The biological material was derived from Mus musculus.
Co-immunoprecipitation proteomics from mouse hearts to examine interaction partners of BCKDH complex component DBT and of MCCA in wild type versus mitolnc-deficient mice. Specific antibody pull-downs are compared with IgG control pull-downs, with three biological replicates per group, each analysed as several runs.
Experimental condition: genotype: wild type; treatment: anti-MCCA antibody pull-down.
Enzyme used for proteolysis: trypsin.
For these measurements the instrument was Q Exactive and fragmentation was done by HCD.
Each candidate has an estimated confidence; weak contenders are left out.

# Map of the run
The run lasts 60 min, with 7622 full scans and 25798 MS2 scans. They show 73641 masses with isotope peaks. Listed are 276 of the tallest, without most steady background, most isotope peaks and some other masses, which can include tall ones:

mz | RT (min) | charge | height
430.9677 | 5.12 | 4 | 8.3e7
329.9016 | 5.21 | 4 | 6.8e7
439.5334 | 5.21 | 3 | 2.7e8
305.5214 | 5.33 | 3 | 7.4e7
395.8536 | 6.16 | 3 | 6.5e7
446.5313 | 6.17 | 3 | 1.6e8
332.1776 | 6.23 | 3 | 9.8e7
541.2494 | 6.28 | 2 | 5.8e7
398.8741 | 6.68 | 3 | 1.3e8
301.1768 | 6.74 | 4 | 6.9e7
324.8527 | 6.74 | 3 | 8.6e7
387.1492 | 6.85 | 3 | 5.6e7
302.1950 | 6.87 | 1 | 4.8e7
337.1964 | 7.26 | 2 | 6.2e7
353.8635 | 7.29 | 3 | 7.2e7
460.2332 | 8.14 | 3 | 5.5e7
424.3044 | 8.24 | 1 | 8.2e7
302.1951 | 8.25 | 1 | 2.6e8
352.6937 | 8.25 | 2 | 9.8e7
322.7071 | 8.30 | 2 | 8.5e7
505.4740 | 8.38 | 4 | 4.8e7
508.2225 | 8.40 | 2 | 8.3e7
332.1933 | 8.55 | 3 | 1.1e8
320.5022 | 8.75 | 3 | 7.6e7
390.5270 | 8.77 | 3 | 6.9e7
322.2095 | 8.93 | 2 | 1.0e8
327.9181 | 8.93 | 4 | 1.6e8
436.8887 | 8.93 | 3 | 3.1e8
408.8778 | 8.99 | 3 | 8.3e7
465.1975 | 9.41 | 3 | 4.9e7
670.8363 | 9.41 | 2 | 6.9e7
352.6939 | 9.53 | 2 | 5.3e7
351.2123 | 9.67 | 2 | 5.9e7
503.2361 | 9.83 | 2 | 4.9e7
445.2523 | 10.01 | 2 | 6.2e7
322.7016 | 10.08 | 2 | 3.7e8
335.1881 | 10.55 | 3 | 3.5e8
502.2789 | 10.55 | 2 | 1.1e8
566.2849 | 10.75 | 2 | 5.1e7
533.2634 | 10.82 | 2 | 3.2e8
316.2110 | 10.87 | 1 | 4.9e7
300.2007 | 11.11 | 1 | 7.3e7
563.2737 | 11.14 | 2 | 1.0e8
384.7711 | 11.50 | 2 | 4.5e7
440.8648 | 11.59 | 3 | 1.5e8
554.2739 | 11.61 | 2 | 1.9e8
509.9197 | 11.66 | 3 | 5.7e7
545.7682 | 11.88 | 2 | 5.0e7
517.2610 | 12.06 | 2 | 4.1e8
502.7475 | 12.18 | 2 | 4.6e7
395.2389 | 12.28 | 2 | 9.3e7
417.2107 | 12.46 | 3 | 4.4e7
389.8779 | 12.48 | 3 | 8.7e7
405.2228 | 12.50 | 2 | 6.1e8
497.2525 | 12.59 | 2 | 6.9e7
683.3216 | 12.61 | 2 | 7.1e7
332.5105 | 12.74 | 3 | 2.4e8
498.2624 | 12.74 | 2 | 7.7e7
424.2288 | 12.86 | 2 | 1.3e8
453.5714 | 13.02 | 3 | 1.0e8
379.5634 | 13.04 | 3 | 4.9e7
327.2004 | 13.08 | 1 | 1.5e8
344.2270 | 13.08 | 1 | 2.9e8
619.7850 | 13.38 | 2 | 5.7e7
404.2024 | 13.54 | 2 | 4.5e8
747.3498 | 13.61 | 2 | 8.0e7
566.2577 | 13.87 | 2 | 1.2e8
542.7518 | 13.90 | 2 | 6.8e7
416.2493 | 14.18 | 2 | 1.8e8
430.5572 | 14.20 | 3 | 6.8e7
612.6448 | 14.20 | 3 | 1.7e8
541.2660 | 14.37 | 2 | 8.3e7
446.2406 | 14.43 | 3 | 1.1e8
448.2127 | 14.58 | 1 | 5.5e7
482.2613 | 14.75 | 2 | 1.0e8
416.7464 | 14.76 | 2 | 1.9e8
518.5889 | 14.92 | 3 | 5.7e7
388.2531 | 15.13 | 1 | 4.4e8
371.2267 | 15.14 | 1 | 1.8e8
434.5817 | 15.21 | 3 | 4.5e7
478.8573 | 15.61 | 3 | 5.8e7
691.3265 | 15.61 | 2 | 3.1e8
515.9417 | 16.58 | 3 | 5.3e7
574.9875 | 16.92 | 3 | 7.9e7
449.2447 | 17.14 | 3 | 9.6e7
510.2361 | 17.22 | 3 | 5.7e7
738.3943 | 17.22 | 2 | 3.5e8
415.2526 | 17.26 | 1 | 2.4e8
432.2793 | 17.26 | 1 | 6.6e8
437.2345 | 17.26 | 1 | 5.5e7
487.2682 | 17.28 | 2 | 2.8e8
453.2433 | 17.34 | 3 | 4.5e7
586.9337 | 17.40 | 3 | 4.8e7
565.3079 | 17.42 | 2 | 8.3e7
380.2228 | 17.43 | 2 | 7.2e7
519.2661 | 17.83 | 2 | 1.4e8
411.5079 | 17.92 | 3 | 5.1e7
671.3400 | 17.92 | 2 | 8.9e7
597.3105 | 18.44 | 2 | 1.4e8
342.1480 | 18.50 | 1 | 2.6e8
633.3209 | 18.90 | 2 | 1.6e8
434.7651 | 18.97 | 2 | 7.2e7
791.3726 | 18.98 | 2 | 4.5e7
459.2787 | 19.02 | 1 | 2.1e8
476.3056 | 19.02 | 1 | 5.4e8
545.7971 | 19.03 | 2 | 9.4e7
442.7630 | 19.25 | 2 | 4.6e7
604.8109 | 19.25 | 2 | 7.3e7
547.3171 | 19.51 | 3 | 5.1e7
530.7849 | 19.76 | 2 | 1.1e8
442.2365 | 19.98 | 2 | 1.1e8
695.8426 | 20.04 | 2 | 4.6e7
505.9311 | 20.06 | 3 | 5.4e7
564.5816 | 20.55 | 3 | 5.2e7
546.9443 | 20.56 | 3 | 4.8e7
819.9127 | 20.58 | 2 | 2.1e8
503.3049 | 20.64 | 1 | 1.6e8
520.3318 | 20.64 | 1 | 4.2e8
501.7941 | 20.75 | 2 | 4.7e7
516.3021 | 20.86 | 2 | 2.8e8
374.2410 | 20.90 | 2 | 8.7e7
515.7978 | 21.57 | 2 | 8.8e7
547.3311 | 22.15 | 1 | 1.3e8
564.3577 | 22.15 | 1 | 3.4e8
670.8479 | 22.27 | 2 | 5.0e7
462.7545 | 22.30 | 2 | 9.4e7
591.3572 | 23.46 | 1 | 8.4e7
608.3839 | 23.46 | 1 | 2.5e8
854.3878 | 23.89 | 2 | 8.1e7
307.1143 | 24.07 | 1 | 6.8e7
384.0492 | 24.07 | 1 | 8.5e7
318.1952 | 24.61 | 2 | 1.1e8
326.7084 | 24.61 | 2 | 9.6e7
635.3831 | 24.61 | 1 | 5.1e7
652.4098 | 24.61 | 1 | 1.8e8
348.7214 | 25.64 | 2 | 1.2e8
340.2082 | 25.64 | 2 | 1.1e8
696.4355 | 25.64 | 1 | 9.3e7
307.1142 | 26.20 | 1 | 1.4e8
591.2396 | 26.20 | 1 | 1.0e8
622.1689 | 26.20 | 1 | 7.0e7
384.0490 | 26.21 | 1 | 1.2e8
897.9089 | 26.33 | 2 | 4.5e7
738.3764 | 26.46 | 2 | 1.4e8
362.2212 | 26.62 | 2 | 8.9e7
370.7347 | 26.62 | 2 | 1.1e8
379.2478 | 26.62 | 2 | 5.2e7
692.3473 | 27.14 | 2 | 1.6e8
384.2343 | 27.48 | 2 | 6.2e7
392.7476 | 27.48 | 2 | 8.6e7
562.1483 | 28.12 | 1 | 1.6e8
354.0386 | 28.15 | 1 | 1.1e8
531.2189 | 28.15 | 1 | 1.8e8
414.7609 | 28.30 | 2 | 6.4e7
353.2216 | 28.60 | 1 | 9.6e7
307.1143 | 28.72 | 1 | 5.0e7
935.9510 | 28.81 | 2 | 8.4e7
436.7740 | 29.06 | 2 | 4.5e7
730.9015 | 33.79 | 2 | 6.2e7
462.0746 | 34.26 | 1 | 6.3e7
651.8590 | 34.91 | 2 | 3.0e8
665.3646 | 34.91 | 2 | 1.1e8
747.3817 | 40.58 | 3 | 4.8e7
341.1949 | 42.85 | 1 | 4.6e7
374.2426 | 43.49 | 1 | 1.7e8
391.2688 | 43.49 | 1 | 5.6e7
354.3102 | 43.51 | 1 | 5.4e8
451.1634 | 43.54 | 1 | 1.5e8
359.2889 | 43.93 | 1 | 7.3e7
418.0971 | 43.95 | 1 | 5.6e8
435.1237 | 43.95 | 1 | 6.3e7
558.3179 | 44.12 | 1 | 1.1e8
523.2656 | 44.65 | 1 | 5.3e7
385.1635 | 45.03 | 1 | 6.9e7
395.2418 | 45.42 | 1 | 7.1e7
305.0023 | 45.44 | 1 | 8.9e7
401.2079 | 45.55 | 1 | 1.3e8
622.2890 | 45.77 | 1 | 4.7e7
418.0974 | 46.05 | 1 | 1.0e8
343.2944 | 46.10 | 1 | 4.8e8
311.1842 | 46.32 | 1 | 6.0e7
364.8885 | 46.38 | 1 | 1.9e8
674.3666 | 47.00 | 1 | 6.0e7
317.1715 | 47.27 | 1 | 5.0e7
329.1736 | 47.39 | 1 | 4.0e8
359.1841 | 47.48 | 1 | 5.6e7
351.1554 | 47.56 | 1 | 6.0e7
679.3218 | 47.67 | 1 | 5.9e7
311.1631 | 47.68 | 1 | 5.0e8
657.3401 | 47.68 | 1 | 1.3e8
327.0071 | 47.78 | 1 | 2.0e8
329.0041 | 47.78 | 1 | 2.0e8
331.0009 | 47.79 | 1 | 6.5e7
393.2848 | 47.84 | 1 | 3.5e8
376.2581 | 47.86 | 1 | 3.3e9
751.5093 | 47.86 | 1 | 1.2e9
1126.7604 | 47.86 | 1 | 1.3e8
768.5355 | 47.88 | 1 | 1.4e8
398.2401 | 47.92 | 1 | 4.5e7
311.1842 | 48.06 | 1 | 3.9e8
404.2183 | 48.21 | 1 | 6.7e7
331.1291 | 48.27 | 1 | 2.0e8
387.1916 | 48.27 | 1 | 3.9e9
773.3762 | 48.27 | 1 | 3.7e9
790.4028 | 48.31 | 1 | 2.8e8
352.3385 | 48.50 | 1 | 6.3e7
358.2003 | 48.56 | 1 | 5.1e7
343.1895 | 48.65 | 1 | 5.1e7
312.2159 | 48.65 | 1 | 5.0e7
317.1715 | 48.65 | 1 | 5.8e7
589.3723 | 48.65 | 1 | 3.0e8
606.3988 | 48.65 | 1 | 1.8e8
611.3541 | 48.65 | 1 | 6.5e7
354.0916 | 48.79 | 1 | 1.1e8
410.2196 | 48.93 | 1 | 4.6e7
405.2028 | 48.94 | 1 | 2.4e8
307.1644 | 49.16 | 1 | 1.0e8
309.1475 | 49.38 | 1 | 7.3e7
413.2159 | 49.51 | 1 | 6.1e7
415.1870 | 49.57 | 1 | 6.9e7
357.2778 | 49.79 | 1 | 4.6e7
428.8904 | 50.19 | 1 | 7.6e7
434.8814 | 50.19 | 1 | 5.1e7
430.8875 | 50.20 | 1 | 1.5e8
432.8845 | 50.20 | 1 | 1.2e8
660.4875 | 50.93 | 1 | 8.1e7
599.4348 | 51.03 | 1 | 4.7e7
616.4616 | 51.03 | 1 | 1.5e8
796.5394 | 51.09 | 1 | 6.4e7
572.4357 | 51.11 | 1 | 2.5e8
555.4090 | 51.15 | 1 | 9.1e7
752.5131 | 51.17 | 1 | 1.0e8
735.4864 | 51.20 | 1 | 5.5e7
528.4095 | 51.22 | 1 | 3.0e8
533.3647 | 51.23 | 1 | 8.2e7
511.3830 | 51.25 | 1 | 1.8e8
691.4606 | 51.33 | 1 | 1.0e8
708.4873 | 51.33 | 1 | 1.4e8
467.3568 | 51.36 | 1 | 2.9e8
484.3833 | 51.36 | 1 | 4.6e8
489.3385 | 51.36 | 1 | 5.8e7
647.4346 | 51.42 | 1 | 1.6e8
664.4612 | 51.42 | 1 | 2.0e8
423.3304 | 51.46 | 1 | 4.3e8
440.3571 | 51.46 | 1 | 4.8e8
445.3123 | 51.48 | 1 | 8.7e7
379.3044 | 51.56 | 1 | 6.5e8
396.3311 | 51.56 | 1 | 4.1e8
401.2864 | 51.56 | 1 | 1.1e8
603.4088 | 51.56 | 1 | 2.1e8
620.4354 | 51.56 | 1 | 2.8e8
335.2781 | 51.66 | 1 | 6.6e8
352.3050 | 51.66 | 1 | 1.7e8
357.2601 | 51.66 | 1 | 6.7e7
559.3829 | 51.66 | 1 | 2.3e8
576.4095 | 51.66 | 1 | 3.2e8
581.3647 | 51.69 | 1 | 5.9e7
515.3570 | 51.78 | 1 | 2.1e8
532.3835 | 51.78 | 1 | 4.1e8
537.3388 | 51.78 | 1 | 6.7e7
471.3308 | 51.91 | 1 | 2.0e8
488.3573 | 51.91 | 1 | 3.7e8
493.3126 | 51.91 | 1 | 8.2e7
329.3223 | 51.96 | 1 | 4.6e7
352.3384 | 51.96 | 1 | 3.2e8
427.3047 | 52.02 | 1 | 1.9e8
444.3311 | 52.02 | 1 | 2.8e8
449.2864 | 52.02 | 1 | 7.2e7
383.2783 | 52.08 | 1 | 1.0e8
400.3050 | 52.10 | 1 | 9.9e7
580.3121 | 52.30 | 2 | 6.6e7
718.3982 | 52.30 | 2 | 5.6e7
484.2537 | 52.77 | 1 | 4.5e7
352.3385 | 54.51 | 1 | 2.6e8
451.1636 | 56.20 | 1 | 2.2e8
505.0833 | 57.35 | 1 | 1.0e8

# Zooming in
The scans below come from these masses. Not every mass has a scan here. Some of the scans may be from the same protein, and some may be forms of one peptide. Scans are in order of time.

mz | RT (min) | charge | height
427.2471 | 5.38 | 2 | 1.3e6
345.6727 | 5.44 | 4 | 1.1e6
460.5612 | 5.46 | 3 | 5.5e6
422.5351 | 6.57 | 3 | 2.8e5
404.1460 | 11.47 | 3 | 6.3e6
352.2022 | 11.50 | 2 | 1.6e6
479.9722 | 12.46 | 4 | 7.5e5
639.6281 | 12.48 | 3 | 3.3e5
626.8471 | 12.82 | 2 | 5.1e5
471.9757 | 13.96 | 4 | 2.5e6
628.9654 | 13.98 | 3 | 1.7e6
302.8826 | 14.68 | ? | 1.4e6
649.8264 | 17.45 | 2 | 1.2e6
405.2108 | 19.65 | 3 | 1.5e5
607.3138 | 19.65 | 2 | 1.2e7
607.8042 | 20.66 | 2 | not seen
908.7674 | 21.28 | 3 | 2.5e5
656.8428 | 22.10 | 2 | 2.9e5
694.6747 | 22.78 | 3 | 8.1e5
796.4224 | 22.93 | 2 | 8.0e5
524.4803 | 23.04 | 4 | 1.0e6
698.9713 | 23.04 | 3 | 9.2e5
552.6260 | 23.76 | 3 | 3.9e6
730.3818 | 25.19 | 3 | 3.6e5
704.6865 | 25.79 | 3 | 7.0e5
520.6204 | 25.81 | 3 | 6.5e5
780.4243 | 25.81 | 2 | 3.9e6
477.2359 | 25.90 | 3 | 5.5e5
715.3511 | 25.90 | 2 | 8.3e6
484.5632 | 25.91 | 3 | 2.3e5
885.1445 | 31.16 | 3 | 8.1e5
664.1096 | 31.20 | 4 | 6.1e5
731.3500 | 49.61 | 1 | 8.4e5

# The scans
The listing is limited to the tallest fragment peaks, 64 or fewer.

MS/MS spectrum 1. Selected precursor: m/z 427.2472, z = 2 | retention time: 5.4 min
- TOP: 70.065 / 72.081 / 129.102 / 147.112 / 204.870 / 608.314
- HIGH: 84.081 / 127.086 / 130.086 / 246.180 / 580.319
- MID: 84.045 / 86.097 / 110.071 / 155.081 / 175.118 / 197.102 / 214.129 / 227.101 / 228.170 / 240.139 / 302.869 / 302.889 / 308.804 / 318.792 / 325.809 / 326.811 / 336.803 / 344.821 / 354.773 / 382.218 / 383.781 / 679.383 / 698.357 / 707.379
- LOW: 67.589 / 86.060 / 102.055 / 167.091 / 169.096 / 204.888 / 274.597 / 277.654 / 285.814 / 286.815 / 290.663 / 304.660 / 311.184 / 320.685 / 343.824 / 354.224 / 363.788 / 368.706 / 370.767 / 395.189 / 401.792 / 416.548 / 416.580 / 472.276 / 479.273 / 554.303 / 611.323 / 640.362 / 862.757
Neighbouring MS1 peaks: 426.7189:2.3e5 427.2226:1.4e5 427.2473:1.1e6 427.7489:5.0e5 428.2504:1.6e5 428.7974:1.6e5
Possible sequences:
1) GRPAPEVK (prob. 99%)
Fragment assignments:
70.065 immonium P
72.081 immonium V
84.045 immonium E-H2O
84.081 immonium K-NH3
102.055 immonium E
129.102 y1-H2O
130.086 y1-NH3
147.112 y1
169.096 int PA
197.102 b2-NH3
214.129 b2
227.101 int PE
228.170 y2-H2O
240.139 b5^2
246.180 y2
304.660 b6^2
311.184 b3
320.685 y6^2
354.224 a4
382.218 b4
395.189 int PAPE
472.276 y4
479.273 b5
580.319 a6
608.314 b6
640.362 y6
679.383 a7
707.379 b7

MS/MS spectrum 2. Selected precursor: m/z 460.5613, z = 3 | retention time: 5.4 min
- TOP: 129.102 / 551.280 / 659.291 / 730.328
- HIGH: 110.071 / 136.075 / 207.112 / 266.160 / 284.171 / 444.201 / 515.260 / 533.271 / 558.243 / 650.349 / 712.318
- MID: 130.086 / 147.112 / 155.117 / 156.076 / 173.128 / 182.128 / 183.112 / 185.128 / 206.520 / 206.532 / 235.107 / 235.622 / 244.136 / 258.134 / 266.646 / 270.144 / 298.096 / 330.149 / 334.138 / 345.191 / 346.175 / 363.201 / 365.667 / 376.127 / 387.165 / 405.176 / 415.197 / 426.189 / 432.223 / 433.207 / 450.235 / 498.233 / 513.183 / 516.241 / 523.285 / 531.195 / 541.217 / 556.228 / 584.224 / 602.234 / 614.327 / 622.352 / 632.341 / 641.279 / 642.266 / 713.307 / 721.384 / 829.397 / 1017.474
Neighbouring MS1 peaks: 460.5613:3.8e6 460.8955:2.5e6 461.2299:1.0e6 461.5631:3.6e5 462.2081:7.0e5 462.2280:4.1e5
Possible sequences:
1) KAYSTVATNC[+57.0215]HK (prob. 99%)
Fragment assignments:
110.071 immonium H
129.102 y1-H2O
130.086 y1-NH3
136.075 immonium Y
147.112 y1
182.128 b2-H2O
183.112 b2-NH3
207.112 int AY-CO
235.107 int AY
266.160 y2-H2O
284.171 y2
298.096 int C[+57.0215]H
330.149 y5^2
345.191 b3-H2O
346.175 b3-NH3
363.201 b3
365.667 y6^2
376.127 int TNC[+57.0215]
415.197 y7^2
426.189 y3-H2O
432.223 b4-H2O
433.207 b4-NH3
444.201 y3
450.235 b4
513.183 int TNC[+57.0215]H
523.285 a5
533.271 b5-H2O
541.217 y4-NH3
551.280 b5
558.243 y4
622.352 a6
632.341 b6-H2O
641.279 y5-H2O
642.266 y5-NH3
650.349 b6
659.291 y5
712.318 y6-H2O
713.307 y6-NH3
721.384 b7
730.328 y6
829.397 y7
1017.474 y9

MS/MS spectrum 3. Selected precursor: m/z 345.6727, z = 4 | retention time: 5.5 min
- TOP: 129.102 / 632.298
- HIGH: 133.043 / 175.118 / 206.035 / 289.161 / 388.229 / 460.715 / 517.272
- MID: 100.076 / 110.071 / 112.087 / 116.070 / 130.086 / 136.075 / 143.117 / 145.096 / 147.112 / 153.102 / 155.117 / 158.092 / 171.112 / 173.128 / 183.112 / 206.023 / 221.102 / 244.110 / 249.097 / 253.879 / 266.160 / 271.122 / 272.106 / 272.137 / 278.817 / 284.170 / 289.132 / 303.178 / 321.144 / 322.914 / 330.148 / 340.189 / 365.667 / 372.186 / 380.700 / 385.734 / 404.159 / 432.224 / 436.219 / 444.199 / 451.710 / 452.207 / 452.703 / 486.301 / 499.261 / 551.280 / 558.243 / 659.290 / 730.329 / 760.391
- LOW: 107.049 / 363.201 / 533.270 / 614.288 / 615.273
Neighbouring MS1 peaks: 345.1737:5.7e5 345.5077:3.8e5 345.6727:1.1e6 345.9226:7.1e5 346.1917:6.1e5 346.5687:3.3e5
Same neutral mass as scan 2, in a different charge state and at about the same time. Shared peaks include scan 2's y1, y2, y3, y4, y5, y5^2, y6 and y6^2.
Possible sequences:
1) KAYSTVATNC[+57.0215]HK (prob. 99%)
Fragment assignments:
110.071 immonium H
129.102 y1-H2O
130.086 y1-NH3
133.043 immonium C(cam)
136.075 immonium Y
147.112 y1
183.112 b2-NH3
266.160 y2-H2O
284.170 y2
321.144 y5-H2O^2
330.148 y5^2
363.201 b3
365.667 y6^2
432.224 b4-H2O
444.199 y3
533.270 b5-H2O
551.280 b5
558.243 y4
659.290 y5
730.329 y6

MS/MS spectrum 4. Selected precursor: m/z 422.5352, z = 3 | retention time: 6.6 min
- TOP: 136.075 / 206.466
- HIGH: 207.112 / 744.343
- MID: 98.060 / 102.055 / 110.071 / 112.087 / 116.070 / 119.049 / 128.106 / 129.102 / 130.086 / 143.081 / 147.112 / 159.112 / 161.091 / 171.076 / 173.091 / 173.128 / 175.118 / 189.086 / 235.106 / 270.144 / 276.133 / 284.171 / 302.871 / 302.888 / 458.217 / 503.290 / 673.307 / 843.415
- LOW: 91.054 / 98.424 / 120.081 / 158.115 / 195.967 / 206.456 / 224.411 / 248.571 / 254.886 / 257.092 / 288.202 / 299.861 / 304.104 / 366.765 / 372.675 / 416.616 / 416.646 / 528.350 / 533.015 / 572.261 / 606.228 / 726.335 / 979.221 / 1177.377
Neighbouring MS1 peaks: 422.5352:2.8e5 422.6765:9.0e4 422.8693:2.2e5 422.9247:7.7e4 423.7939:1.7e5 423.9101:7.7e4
Possible sequences:
1) AYSTVATNC[+71.0371]HK (prob. 90%)
Fragment assignments:
110.071 immonium H
129.102 y1-H2O
130.086 y1-NH3
136.075 immonium Y
147.112 y1
161.091 int ST-CO
171.076 int ST-H2O
173.091 int AT
189.086 int ST
207.112 a2
235.106 b2
284.171 y2
372.675 y6^2
458.217 y3
572.261 y4
673.307 y5
726.335 y6-H2O
744.343 y6
843.415 y7

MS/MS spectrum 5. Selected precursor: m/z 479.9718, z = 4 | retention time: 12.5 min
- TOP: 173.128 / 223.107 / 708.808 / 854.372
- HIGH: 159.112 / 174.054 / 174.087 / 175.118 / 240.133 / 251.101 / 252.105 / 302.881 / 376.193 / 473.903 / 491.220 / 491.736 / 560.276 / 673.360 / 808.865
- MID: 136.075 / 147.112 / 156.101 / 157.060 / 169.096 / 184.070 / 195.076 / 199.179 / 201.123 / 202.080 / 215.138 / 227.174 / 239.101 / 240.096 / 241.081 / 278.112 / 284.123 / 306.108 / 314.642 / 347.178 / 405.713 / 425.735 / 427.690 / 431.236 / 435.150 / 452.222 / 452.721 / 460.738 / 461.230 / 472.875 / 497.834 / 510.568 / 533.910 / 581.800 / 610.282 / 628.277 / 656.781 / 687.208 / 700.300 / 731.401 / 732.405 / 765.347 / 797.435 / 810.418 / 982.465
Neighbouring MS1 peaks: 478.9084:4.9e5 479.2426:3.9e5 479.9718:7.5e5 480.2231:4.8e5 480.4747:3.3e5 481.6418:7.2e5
Possible sequences:
1) NSVSLSW[+31.9898]EKPEHDGGSR (prob. 85%)
Fragment assignments:
174.087 a2
175.118 y1
184.070 b2-H2O
202.080 b2
284.123 b3-NH3
314.642 y6^2
376.193 y4
427.690 y8^2
435.150 int SW[+31.9898]E
472.875 y12^3
491.220 y5
491.736 y9^2
510.568 y13^3
628.277 y6
656.781 y11-NH3^2
700.300 y12-NH3^2
708.808 y12^2
765.347 y13^2
808.865 y14^2
854.372 y8
982.465 y9

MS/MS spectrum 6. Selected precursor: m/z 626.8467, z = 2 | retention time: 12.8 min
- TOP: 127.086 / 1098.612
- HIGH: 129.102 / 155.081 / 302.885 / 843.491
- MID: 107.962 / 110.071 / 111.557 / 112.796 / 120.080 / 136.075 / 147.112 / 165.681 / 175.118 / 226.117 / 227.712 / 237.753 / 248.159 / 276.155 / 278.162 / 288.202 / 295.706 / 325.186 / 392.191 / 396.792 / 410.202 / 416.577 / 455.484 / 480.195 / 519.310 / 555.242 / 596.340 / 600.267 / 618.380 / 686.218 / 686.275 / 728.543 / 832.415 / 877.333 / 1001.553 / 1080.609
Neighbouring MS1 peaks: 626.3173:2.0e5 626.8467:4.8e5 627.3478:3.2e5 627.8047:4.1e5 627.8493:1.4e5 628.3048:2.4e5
Possible sequences:
1) GPPGTPQVTAVTK (prob. 99%)
Fragment assignments:
127.086 a2
129.102 y1-H2O
147.112 y1
155.081 b2
226.117 int PQ
248.159 y2
325.186 int PQV
392.191 b5-H2O
410.202 b5
519.310 y5
596.340 int PQVTAV
618.380 y6
843.491 y8
1001.553 y10
1080.609 y11-H2O
1098.612 y11

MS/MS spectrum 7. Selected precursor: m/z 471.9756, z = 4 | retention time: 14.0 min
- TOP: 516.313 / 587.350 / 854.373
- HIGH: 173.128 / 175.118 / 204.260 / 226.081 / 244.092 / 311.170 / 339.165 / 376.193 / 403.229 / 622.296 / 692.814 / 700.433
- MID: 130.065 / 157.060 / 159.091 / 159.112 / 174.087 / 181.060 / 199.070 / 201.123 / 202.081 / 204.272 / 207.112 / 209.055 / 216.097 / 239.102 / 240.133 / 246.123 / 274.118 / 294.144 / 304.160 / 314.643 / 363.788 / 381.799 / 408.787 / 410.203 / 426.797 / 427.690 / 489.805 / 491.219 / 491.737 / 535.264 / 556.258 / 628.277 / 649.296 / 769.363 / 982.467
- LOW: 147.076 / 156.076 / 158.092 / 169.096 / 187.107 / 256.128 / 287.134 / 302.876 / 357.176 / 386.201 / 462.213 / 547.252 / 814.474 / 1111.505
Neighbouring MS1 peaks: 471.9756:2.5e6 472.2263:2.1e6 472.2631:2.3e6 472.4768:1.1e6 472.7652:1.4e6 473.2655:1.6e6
Compared with scan 5, the neutral mass is about 31.98 Da lighter. The peaks in common include scan 5's y4, y5, y6, y6^2, y8, y8^2, y9 and y9^2. Shifted by that mass, divided by the ion's charge: that scan's y12^2 to 692.814, y12^3 to 462.213.
Possible sequences:
1) NSVSLSWEKPEHDGGSR (prob. 99%)
Fragment assignments:
158.092 y1-NH3
159.091 immonium W
174.087 a2
175.118 y1
202.081 b2
314.643 y6^2
376.193 y4
427.690 y8^2
462.213 y12^3
491.219 y5
491.737 y9^2
547.252 y10-H2O^2
556.258 y10^2
628.277 y6
649.296 y11^2
692.814 y12^2
854.373 y8
982.467 y9
1111.505 y10

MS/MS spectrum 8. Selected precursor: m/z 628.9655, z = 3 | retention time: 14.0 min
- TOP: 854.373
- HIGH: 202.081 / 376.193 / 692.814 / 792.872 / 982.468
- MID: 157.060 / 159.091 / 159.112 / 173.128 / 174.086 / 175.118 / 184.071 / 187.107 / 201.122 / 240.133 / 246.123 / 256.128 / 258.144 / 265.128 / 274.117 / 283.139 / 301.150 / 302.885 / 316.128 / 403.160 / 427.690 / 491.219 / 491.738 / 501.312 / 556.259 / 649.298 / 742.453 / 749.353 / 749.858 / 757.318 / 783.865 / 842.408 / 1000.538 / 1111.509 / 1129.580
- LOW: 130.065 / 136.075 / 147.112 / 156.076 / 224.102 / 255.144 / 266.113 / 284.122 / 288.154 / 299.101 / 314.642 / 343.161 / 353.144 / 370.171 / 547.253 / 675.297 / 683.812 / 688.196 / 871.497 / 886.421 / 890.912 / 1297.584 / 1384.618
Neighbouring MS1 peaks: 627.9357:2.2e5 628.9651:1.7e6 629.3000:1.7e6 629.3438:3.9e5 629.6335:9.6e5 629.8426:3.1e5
Same neutral mass as scan 7, in a different charge state and at about the same time. The peaks in common include that scan's y8, y8^2, y9, y9^2, y10, y10^2, y11^2 and y12^2.
Possible sequences:
1) NSVSLSWEKPEHDGGSR (prob. 99%)
Fragment assignments:
159.091 immonium W
159.112 int SV-CO
173.128 int SL-CO
174.086 a2
175.118 y1
184.071 b2-H2O
187.107 int SV
201.122 int SL
202.081 b2
246.123 int SW-CO
274.117 int SW
283.139 b3-H2O
284.122 b3-NH3
288.154 int SLS
301.150 b3
314.642 y6^2
316.128 int WE
370.171 b4-H2O
376.193 y4
403.160 int SWE
427.690 y8^2
491.219 y5
491.738 y9^2
547.253 y10-H2O^2
556.259 y10^2
649.298 y11^2
683.812 y12-H2O^2
692.814 y12^2
749.353 y13^2
749.858 y13^2 13C
757.318 y7
783.865 b14^2
792.872 y14^2
842.408 y15^2
854.373 y8
982.468 y9
1111.509 y10
1297.584 y11
1384.618 y12
Another precursor seems to contribute: KEEELQAALAR, 2+, precursor 629.34. Ions: b2 258.144, y5 501.312, y7 742.453, y8 871.497, y9 1000.538, y10 1129.580

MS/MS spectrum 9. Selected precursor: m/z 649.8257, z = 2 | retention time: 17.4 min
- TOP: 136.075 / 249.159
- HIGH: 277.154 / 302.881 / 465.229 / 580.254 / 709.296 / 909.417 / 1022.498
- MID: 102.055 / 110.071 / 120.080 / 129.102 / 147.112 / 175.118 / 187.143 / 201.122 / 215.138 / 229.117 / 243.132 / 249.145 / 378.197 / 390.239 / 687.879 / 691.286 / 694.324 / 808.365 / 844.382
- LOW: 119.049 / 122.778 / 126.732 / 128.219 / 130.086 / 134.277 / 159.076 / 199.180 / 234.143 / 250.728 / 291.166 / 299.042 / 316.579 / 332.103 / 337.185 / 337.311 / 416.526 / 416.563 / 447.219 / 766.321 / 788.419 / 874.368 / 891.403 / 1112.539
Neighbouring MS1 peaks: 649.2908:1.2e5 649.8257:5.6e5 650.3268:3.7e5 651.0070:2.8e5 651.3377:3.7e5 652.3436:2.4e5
Possible sequences:
1) YILTVEN[+0.9840]SSGSK (prob. 99%)
Fragment assignments:
102.055 immonium E
129.102 y1-H2O
130.086 y1-NH3
136.075 immonium Y
147.112 y1
187.143 int LT-CO
201.122 int TV
215.138 int LT
229.117 int VE
234.143 y2
249.159 a2
277.154 b2
291.166 y3
378.197 y4
390.239 b3
447.219 y5-H2O
465.229 y5
580.254 y6
691.286 y7-H2O
709.296 y7
808.365 y8
891.403 y9-H2O
909.417 y9
1022.498 y10

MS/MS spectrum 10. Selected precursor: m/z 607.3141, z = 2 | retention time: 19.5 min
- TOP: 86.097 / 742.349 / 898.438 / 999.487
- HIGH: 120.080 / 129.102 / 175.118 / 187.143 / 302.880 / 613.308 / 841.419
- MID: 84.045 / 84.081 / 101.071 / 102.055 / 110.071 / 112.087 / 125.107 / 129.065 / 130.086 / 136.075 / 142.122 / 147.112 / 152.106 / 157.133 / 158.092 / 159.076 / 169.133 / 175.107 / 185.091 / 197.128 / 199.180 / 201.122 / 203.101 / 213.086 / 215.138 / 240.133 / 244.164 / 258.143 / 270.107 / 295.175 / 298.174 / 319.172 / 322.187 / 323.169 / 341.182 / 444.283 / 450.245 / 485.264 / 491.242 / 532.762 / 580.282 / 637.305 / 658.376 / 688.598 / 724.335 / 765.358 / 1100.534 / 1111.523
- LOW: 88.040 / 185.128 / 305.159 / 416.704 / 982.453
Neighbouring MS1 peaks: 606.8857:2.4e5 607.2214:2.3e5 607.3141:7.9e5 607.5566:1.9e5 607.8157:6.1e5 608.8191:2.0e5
Possible sequences:
1) LTTGVEYQFR (prob. 99%)
Fragment assignments:
84.045 immonium E-H2O
86.097 immonium L/I
101.071 immonium Q
102.055 immonium E
112.087 immonium R-NH3
120.080 immonium F
136.075 immonium Y
158.092 y1-NH3
159.076 int TG
175.107 int TT-CO
175.118 y1
185.091 int TT-H2O
187.143 a2
197.128 b2-H2O
203.101 int TT
215.138 b2
240.133 int TGV-H2O
258.143 int TGV
298.174 b3-H2O
305.159 y2-NH3
322.187 y2
450.245 y3
491.242 y8-H2O^2
613.308 y4
724.335 y5-H2O
742.349 y5
841.419 y6
898.438 y7
982.453 y8-NH3
999.487 y8
1100.534 y9

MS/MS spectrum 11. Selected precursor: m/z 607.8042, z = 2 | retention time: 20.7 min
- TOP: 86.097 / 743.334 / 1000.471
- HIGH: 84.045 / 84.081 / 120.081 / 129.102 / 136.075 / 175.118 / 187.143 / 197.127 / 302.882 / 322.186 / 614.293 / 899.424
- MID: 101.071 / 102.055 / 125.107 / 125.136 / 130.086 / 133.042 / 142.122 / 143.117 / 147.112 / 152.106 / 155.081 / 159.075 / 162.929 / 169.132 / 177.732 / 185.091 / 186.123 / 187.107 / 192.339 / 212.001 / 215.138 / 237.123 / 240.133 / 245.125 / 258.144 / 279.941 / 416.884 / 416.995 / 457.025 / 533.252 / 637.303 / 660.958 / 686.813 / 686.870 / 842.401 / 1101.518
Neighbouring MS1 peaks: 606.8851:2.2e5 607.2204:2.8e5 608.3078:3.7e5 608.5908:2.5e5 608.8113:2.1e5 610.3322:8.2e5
Relative to scan 10, this peptide measures about 0.98 Da heavier. The peaks in common include that scan's b2, y1 and y2. Shifted by that mass: scan 10's y4 to 614.293, y5 to 743.334, y6 to 842.401, y7 to 899.424, y8 to 1000.471.
Possible sequences:
1) LTTGVEYQ[+0.9840]FR (prob. 98%)
Fragment assignments:
84.045 immonium E-H2O
86.097 immonium L/I
102.055 immonium E
120.081 immonium F
136.075 immonium Y
159.075 int TG
175.118 y1
187.143 a2
197.127 b2-H2O
215.138 b2
240.133 int TGV-H2O
258.144 int TGV
322.186 y2
614.293 y4
743.334 y5
842.401 y6
899.424 y7
1000.471 y8
1101.518 y9

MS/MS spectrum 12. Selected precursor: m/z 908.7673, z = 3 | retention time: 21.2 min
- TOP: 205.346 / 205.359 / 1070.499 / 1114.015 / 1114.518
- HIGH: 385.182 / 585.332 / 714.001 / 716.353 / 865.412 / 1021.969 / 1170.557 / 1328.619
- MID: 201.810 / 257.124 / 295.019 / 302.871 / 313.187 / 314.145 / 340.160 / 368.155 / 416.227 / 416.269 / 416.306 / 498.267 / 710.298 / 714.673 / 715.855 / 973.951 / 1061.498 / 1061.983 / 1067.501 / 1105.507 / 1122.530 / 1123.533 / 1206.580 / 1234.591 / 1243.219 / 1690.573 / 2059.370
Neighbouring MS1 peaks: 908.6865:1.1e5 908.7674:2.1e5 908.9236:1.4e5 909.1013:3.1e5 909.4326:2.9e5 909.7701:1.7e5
Possible sequences:
1) NAAGAISPPSEPSDAITC[+57.0215]RD[+14.0157]DLEAPR (prob. 15%)
2) NAAGAISPPSEPSDAITC[+57.0215]RDD[+14.0157]LEAPR (prob. 15%)
3) NAAGAISPPSEPSDAITC[+57.0215]R[+14.0157]DDLEAPR (prob. 10%)
Fragment assignments (best match):
257.124 b3
313.187 int AGAI
314.145 b4
368.155 b5-NH3
385.182 b5
498.267 b6
585.332 y5
715.855 y12^2
716.353 y12^2 13C
865.412 y15^2
1021.969 y18^2
1105.507 y20-NH3^2
1114.015 y20^2
1114.518 y20^2 13C
1170.557 y21^2
1234.591 y23^2

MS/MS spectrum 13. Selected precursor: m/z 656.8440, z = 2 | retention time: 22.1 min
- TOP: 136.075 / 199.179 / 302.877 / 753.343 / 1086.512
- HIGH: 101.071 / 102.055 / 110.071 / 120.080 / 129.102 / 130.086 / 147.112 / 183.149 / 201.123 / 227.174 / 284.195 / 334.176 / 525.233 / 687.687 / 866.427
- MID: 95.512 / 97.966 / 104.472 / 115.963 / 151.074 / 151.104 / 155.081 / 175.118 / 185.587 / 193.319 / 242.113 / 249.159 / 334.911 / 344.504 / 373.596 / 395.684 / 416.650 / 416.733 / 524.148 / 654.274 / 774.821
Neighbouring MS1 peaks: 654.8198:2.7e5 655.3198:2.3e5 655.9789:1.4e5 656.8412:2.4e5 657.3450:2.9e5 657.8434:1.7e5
Possible sequences:
1) ILGYIVEM[+31.9898]QSK (prob. 90%)
Fragment assignments:
101.071 immonium Q
102.055 immonium E
129.102 y1-H2O
130.086 y1-NH3
136.075 immonium Y
147.112 y1
199.179 a2
227.174 b2
284.195 b3
334.176 int LGY
525.233 y4
654.274 y5
753.343 y6
866.427 y7
1086.512 y9

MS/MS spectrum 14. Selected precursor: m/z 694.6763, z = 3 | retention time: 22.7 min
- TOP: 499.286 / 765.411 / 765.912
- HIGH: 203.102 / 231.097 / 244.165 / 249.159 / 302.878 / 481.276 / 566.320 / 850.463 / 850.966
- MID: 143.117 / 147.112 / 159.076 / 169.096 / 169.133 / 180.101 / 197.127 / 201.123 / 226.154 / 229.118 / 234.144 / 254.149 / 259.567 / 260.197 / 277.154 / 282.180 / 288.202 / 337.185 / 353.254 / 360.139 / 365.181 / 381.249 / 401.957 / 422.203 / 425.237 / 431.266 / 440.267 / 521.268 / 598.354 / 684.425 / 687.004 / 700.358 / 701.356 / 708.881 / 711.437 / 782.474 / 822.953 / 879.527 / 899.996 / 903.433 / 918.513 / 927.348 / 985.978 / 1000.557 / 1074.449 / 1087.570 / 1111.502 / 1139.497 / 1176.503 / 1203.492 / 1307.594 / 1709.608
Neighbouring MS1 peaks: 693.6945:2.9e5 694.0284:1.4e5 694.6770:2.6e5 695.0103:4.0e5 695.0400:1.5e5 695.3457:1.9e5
Possible sequences:
1) IYAM[+15.9949]NSEGLGEPALVPGTPK with a sodium ion in place of a proton (+21.982 Da) (unlocalised) (prob. 40%)
Fragment assignments:
147.112 y1
226.154 y2-H2O
244.165 y2
249.159 a2
254.149 int VPG
277.154 b2
282.180 int PAL
381.249 int PALV
431.266 y9-H2O^2
440.267 y9^2
481.276 y5-H2O
499.286 y5
598.354 y6
711.437 y7
782.474 y8
879.527 y9
903.433 y18^2
1074.449 b10
1139.497 b11-CH4SO
1203.492 b11

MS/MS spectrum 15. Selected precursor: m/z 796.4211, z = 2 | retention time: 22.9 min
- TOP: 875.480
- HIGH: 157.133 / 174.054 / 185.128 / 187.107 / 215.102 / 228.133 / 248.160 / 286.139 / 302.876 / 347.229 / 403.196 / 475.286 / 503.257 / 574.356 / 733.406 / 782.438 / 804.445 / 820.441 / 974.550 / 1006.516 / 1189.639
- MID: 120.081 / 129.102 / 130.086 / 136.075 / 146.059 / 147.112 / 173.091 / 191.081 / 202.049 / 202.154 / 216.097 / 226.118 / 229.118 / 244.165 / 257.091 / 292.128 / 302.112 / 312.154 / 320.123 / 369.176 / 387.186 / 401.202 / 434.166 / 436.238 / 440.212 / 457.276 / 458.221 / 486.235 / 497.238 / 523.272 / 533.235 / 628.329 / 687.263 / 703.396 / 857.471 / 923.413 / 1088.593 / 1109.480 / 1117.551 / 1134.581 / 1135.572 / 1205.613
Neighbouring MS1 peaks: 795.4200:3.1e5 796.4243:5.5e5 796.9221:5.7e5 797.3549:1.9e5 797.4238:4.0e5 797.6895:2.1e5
Possible sequences:
1) LAW[+31.9898]TNVATEVQVTK (prob. 90%)
Fragment assignments:
129.102 y1-H2O
130.086 y1-NH3
147.112 y1
157.133 a2
185.128 b2
248.160 y2
347.229 y3
401.202 int VATE
403.196 b3
434.166 int W[+31.9898]TN
457.276 y4-H2O
458.221 int TEVQ
475.286 y4
486.235 b4-H2O
533.235 int W[+31.9898]TNV
574.356 y5
703.396 y6
804.445 y7
857.471 y8-H2O
875.480 y8
974.550 y9
1088.593 y10
1117.551 b10
1189.639 y11

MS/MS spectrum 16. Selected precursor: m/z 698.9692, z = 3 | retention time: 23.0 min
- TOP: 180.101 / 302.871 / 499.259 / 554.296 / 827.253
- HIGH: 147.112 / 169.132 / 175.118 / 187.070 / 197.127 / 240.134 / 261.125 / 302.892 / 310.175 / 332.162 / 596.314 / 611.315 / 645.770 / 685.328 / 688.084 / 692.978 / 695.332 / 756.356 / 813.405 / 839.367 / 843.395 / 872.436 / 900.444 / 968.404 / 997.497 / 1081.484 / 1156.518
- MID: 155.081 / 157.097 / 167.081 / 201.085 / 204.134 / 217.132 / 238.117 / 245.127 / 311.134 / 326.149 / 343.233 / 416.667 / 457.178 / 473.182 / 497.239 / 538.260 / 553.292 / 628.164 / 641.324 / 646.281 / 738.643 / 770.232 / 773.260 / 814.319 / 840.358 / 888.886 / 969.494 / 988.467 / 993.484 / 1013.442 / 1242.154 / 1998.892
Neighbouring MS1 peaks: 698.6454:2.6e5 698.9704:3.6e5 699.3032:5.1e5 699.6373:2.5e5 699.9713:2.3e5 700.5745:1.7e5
Possible sequences:
1) IM[+15.9949]AENAAGISAPSATSPFYK plus an iron(III) ion in place of three protons (+52.911 Da), site not determined (prob. 90%)
Fragment assignments:
147.112 y1
197.127 b2-CH4SO
261.125 b2
310.175 y2
332.162 b3
554.296 y4
628.164 b5
641.324 y5
770.232 b7
813.405 y7
827.253 b8
900.444 y8
997.497 y9

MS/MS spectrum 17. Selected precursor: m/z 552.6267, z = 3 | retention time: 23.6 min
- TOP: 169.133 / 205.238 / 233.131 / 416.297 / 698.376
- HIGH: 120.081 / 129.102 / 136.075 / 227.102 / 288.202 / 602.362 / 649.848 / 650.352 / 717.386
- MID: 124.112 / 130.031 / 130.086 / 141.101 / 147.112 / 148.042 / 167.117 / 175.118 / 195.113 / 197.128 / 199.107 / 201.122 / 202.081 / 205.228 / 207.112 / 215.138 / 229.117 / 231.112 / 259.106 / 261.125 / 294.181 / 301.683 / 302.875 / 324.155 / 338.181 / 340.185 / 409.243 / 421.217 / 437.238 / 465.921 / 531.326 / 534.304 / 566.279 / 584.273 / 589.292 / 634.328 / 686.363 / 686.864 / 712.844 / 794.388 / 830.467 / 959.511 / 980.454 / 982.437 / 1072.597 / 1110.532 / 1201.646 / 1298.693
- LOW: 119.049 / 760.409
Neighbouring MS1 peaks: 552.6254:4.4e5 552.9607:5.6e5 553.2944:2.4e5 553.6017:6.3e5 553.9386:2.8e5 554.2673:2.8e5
Possible sequences:
1) M[+15.9949]LPPEIELDADLRK (prob. 99%)
Fragment assignments:
129.102 y1-H2O
130.086 y1-NH3
147.112 y1
197.128 b2-CH4SO
233.131 a2
261.125 b2
294.181 b3-CH4SO
301.683 y5^2
324.155 int PPE
340.185 int PEI
416.297 y3
437.238 int LPPE
465.921 y12^3
531.326 y4
566.279 int PPEIE
584.273 b5
602.362 y5
649.848 y11^2
650.352 y11^2 13C
698.376 y12^2
717.386 y6
830.467 y7
959.511 y8
1072.597 y9
1201.646 y10
1298.693 y11

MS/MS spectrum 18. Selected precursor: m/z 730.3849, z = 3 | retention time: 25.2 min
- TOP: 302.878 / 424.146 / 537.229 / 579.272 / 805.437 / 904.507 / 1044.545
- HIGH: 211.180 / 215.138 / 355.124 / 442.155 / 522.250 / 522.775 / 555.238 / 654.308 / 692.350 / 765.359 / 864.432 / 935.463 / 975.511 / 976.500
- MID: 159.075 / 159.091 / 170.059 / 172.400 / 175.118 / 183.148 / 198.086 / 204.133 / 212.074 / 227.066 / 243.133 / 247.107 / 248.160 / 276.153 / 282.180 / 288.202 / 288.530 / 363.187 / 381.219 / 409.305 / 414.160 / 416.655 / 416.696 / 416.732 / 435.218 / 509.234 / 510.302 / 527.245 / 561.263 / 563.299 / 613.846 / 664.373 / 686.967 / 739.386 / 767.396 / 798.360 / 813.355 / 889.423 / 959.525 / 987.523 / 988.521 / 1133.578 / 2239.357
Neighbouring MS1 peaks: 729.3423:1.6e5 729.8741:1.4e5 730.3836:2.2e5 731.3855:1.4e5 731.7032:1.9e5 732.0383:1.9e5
Possible sequences:
1) [+26.0157]-VLDRPGPPEGPLAVSDVTSEK (prob. 75%)
Fragment assignments:
211.180 a2
276.153 y2
282.180 int PLA
363.187 y3
381.219 b7^2
510.302 b4
522.775 b10^2
563.299 y5
664.373 b6
765.359 y7
864.432 y8
935.463 y9
959.525 a9
987.523 b9
988.521 b9 13C
1044.545 b10

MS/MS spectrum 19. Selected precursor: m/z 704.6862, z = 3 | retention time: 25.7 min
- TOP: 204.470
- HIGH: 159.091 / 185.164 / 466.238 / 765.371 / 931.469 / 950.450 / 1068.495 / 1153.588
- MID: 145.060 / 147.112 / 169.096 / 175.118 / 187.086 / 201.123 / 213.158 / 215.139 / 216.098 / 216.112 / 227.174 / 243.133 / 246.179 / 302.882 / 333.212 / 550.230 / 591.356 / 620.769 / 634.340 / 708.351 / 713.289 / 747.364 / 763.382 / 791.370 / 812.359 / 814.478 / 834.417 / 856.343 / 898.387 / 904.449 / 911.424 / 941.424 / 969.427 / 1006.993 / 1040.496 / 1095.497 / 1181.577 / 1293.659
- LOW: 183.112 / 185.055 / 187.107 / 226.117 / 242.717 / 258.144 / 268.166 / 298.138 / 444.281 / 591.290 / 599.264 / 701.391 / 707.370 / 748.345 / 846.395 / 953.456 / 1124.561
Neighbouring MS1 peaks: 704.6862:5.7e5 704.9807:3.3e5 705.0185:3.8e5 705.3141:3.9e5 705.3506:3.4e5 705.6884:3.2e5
Possible sequences:
1) VLAENEYGIGLPAETAESVK with a sodium ion in place of a proton (+21.982 Da) (unlocalised) (prob. 90%)
Fragment assignments:
147.112 y1
185.164 a2
213.158 b2
246.179 y2
258.144 y5-H2O^2
268.166 int GLP
298.138 int PAE
333.212 y3
466.238 y9^2
599.264 int PAETAE
634.340 y6
763.382 y7
834.417 y8
898.387 b8
931.469 y9
950.450 y18^2
1006.993 y19^2
1040.496 a10
1068.495 b10
1153.588 a11
1181.577 b11

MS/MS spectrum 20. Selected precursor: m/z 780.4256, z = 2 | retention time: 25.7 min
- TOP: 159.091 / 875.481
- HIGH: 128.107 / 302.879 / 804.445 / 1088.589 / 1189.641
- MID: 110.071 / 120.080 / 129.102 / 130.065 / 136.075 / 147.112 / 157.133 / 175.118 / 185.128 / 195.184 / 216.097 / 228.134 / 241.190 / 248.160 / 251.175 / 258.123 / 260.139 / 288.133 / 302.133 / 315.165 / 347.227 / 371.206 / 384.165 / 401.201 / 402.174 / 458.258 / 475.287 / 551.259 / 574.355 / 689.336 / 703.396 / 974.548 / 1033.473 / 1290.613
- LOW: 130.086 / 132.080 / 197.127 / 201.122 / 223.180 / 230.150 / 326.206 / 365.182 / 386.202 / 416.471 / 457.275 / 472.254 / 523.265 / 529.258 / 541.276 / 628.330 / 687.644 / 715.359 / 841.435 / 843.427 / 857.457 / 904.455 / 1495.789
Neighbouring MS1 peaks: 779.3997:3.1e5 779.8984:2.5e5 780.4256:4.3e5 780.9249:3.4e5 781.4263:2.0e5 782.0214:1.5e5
Against scan 15, this peptide measures about 31.99 Da lighter. Shared peaks include scan 15's y4, y5, y6, y7, y8, y9, y10 and y11. Moved by the same mass: that scan's b3 to 371.206.
Possible sequences:
1) LAWTNVATEVQVTK (prob. 99%)
Fragment assignments:
129.102 y1-H2O
130.086 y1-NH3
147.112 y1
157.133 a2
159.091 immonium W
185.128 b2
201.122 int VT
216.097 int TN
228.134 int VQ
230.150 y2-H2O
248.160 y2
258.123 int AW
260.139 int WT-CO
288.133 int WT
302.133 int ATE
315.165 int TNV
347.227 y3
371.206 b3
384.165 int WTN-H2O
386.202 int TNVA
401.201 int VATE
402.174 int WTN
457.275 y4-H2O
458.258 y4-NH3
472.254 b4
475.287 y4
574.355 y5
703.396 y6
804.445 y7
857.457 b8
875.481 y8
974.548 y9
1088.589 y10
1189.641 y11

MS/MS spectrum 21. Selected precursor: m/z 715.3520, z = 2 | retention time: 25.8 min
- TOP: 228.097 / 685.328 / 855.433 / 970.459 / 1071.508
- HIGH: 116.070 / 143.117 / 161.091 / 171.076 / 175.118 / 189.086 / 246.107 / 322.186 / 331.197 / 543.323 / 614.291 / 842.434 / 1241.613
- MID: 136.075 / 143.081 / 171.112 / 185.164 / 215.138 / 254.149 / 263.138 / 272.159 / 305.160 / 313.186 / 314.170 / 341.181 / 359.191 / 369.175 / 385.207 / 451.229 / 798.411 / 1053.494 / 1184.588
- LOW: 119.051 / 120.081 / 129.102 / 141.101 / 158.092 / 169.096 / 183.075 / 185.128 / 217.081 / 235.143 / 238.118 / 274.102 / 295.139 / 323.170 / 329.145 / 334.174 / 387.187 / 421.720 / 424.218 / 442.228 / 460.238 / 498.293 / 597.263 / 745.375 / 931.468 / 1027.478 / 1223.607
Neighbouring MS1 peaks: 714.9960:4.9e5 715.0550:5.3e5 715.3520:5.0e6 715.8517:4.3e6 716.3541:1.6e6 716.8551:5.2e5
Possible sequences:
1) STGLTDGIAYEFR (prob. 99%)
Fragment assignments:
120.081 immonium F
136.075 immonium Y
143.117 int GL-CO
158.092 y1-NH3
161.091 a2
171.076 b2-H2O
171.112 int GL
175.118 y1
185.128 int IA
189.086 b2
215.138 int LT
217.081 int TD
228.097 b3-H2O
246.107 b3
254.149 int TGL-H2O
272.159 int TGL
274.102 int TDG
305.160 y2-NH3
322.186 y2
331.197 a4
341.181 b4-H2O
359.191 b4
387.187 int GLTD
442.228 b5-H2O
451.229 y3
460.238 b5
597.263 y4-NH3
614.291 y4
685.328 y5
745.375 b8
798.411 y6
855.433 y7
970.459 y8
1053.494 y9-H2O
1071.508 y9
1184.588 y10
1223.607 y11-H2O
1241.613 y11

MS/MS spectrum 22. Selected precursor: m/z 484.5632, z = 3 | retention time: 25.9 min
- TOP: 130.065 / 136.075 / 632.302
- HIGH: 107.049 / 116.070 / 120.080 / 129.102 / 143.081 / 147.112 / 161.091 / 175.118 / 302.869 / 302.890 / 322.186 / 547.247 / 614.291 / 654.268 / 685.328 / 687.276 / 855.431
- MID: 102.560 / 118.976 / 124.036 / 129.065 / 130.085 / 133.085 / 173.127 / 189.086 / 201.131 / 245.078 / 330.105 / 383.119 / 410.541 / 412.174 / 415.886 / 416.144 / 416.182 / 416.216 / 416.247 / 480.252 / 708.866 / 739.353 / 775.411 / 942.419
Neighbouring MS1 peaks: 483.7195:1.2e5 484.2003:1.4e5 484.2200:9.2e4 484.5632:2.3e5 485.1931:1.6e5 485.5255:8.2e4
Against scan 21, the neutral mass is about 21.98 Da heavier. Recurring here: that scan's b2, y1, y2, y4, y5 and y7.
Possible sequences:
1) STGLTDGIAYEFR, carrying a sodium ion in place of a proton (+21.982 Da) at an undetermined site (prob. 90%)
Fragment assignments:
120.080 immonium F
136.075 immonium Y
161.091 a2
175.118 y1
189.086 b2
322.186 y2
547.247 y9^2
614.291 y4
632.302 y11^2
654.268 b7
685.328 y5
855.431 y7

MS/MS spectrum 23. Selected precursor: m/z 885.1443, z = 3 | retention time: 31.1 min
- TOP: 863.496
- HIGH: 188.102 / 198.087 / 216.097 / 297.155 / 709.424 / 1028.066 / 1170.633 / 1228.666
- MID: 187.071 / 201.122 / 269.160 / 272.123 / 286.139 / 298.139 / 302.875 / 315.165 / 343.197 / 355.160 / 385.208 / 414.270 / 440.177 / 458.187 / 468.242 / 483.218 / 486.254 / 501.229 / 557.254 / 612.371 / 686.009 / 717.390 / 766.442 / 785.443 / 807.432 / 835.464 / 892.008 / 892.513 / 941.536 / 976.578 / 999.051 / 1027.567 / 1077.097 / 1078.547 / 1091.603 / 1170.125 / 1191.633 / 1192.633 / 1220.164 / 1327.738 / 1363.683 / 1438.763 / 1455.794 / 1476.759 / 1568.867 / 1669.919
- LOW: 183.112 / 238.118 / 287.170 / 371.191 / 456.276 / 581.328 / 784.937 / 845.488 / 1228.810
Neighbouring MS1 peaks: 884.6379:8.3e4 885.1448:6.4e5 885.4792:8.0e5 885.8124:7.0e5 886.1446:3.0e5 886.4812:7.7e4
Possible sequences:
1) NTVGEVGDVITIQVHDIPGPPTGPIK (prob. 99%)
Fragment assignments:
183.112 int TV-H2O
187.071 int GE
188.102 a2
198.087 b2-H2O
201.122 int TV
216.097 b2
272.123 int VGD
286.139 int VGE
287.170 a3
297.155 b3-H2O
298.139 b3-NH3
315.165 b3
343.197 int TIQ
355.160 b4-NH3
371.191 int VGDV
385.208 int VGEV
414.270 y4
456.276 int ITIQ
483.218 b5-H2O
501.229 b5
612.371 y6
709.424 y7
766.442 y8
784.937 y15^2
785.443 y15^2 13C
835.464 y16^2
845.488 y9-H2O
863.496 y9
892.008 y17^2
892.513 y17^2 13C
941.536 y18^2
976.578 y10
999.051 y19^2
1027.567 y20^2
1028.066 y20^2 13C
1077.097 y21^2
1091.603 y11
1170.125 y23^2
1170.633 y23^2 13C
1228.666 y12
1327.738 y13
1438.763 y14-NH3
1455.794 y14
1568.867 y15
1669.919 y16

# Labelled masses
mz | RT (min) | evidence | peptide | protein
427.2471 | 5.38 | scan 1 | GRPAPEVK | Ttn
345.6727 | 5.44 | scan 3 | KAYSTVATNC[+57.0215]HK | Ttn
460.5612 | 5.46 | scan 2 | KAYSTVATNC[+57.0215]HK | Ttn
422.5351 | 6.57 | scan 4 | AYSTVATNC[+71.0371]HK | Ttn
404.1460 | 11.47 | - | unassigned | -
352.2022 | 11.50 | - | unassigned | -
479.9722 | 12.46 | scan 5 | NSVSLSW[+31.9898]EKPEHDGGSR | Ttn
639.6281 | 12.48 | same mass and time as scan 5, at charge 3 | NSVSLSW[+31.9898]EKPEHDGGSR | Ttn
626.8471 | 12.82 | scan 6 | GPPGTPQVTAVTK | Ttn
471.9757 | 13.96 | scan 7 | NSVSLSWEKPEHDGGSR | Ttn
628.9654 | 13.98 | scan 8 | NSVSLSWEKPEHDGGSR | Ttn
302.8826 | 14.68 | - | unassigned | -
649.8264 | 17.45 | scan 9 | YILTVEN[+0.9840]SSGSK | Ttn
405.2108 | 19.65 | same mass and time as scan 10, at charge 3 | LTTGVEYQFR | Ttn
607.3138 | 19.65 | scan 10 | LTTGVEYQFR | Ttn
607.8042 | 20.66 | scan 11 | LTTGVEYQ[+0.9840]FR | Ttn
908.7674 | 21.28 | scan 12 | NAAGAISPPSEPSDAITC[+57.0215]RD[+14.0157]DLEAPR (only a guess) | Ttn, if the peptide is right
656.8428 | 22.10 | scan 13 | ILGYIVEM[+31.9898]QSK | Ttn
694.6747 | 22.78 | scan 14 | IYAM[+15.9949]NSEGLGEPALVPGTPK with a sodium ion in place of a proton (+21.982 Da) (unlocalised) (only a guess) | Ttn, if the peptide is right
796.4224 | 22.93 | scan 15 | LAW[+31.9898]TNVATEVQVTK | Ttn
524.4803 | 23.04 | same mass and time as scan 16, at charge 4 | IM[+15.9949]AENAAGISAPSATSPFYK + an iron(III) ion in place of three protons (+52.911 Da) (site open) | Ttn
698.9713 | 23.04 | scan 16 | IM[+15.9949]AENAAGISAPSATSPFYK with an iron(III) ion in place of three protons (+52.911 Da) (unlocalised) | Ttn
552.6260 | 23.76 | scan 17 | M[+15.9949]LPPEIELDADLRK | Ttn
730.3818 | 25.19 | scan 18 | [+26.0157]-VLDRPGPPEGPLAVSDVTSEK (uncertain) | Ttn, if the peptide is right
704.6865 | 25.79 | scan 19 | VLAENEYGIGLPAETAESVK + a sodium ion in place of a proton (+21.982 Da) (site open) | Ttn
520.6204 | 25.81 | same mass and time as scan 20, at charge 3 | LAWTNVATEVQVTK | Ttn
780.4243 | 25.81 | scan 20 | LAWTNVATEVQVTK | Ttn
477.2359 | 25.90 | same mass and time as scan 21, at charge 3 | STGLTDGIAYEFR | Ttn
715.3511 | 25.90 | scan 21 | STGLTDGIAYEFR | Ttn
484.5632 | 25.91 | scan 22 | STGLTDGIAYEFR + a sodium ion in place of a proton (+21.982 Da) (site open) | Ttn
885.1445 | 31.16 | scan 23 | NTVGEVGDVITIQVHDIPGPPTGPIK | Ttn
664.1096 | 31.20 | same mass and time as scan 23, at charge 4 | NTVGEVGDVITIQVHDIPGPPTGPIK | Ttn
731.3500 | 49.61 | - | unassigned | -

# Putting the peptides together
- Scans 1, 2, 3, 4, 5, 6, 7, 8, 9, 10, 11, 13, 15, 16, 17, 19, 20, 21, 22 and 23: 14 peptides of Titin (Ttn, A2ASS6). These scans cover residues 22931-22956, 23012-23021, 23049-23061, 23109-23121, 23389-23402, 23518-23537, 23644-23657, 23675-23682, 23718-23729, 23785-23796, 23814-23833 and 23852-23879 of its 35213 residues. Scans 12, 14 and 18 may belong here too.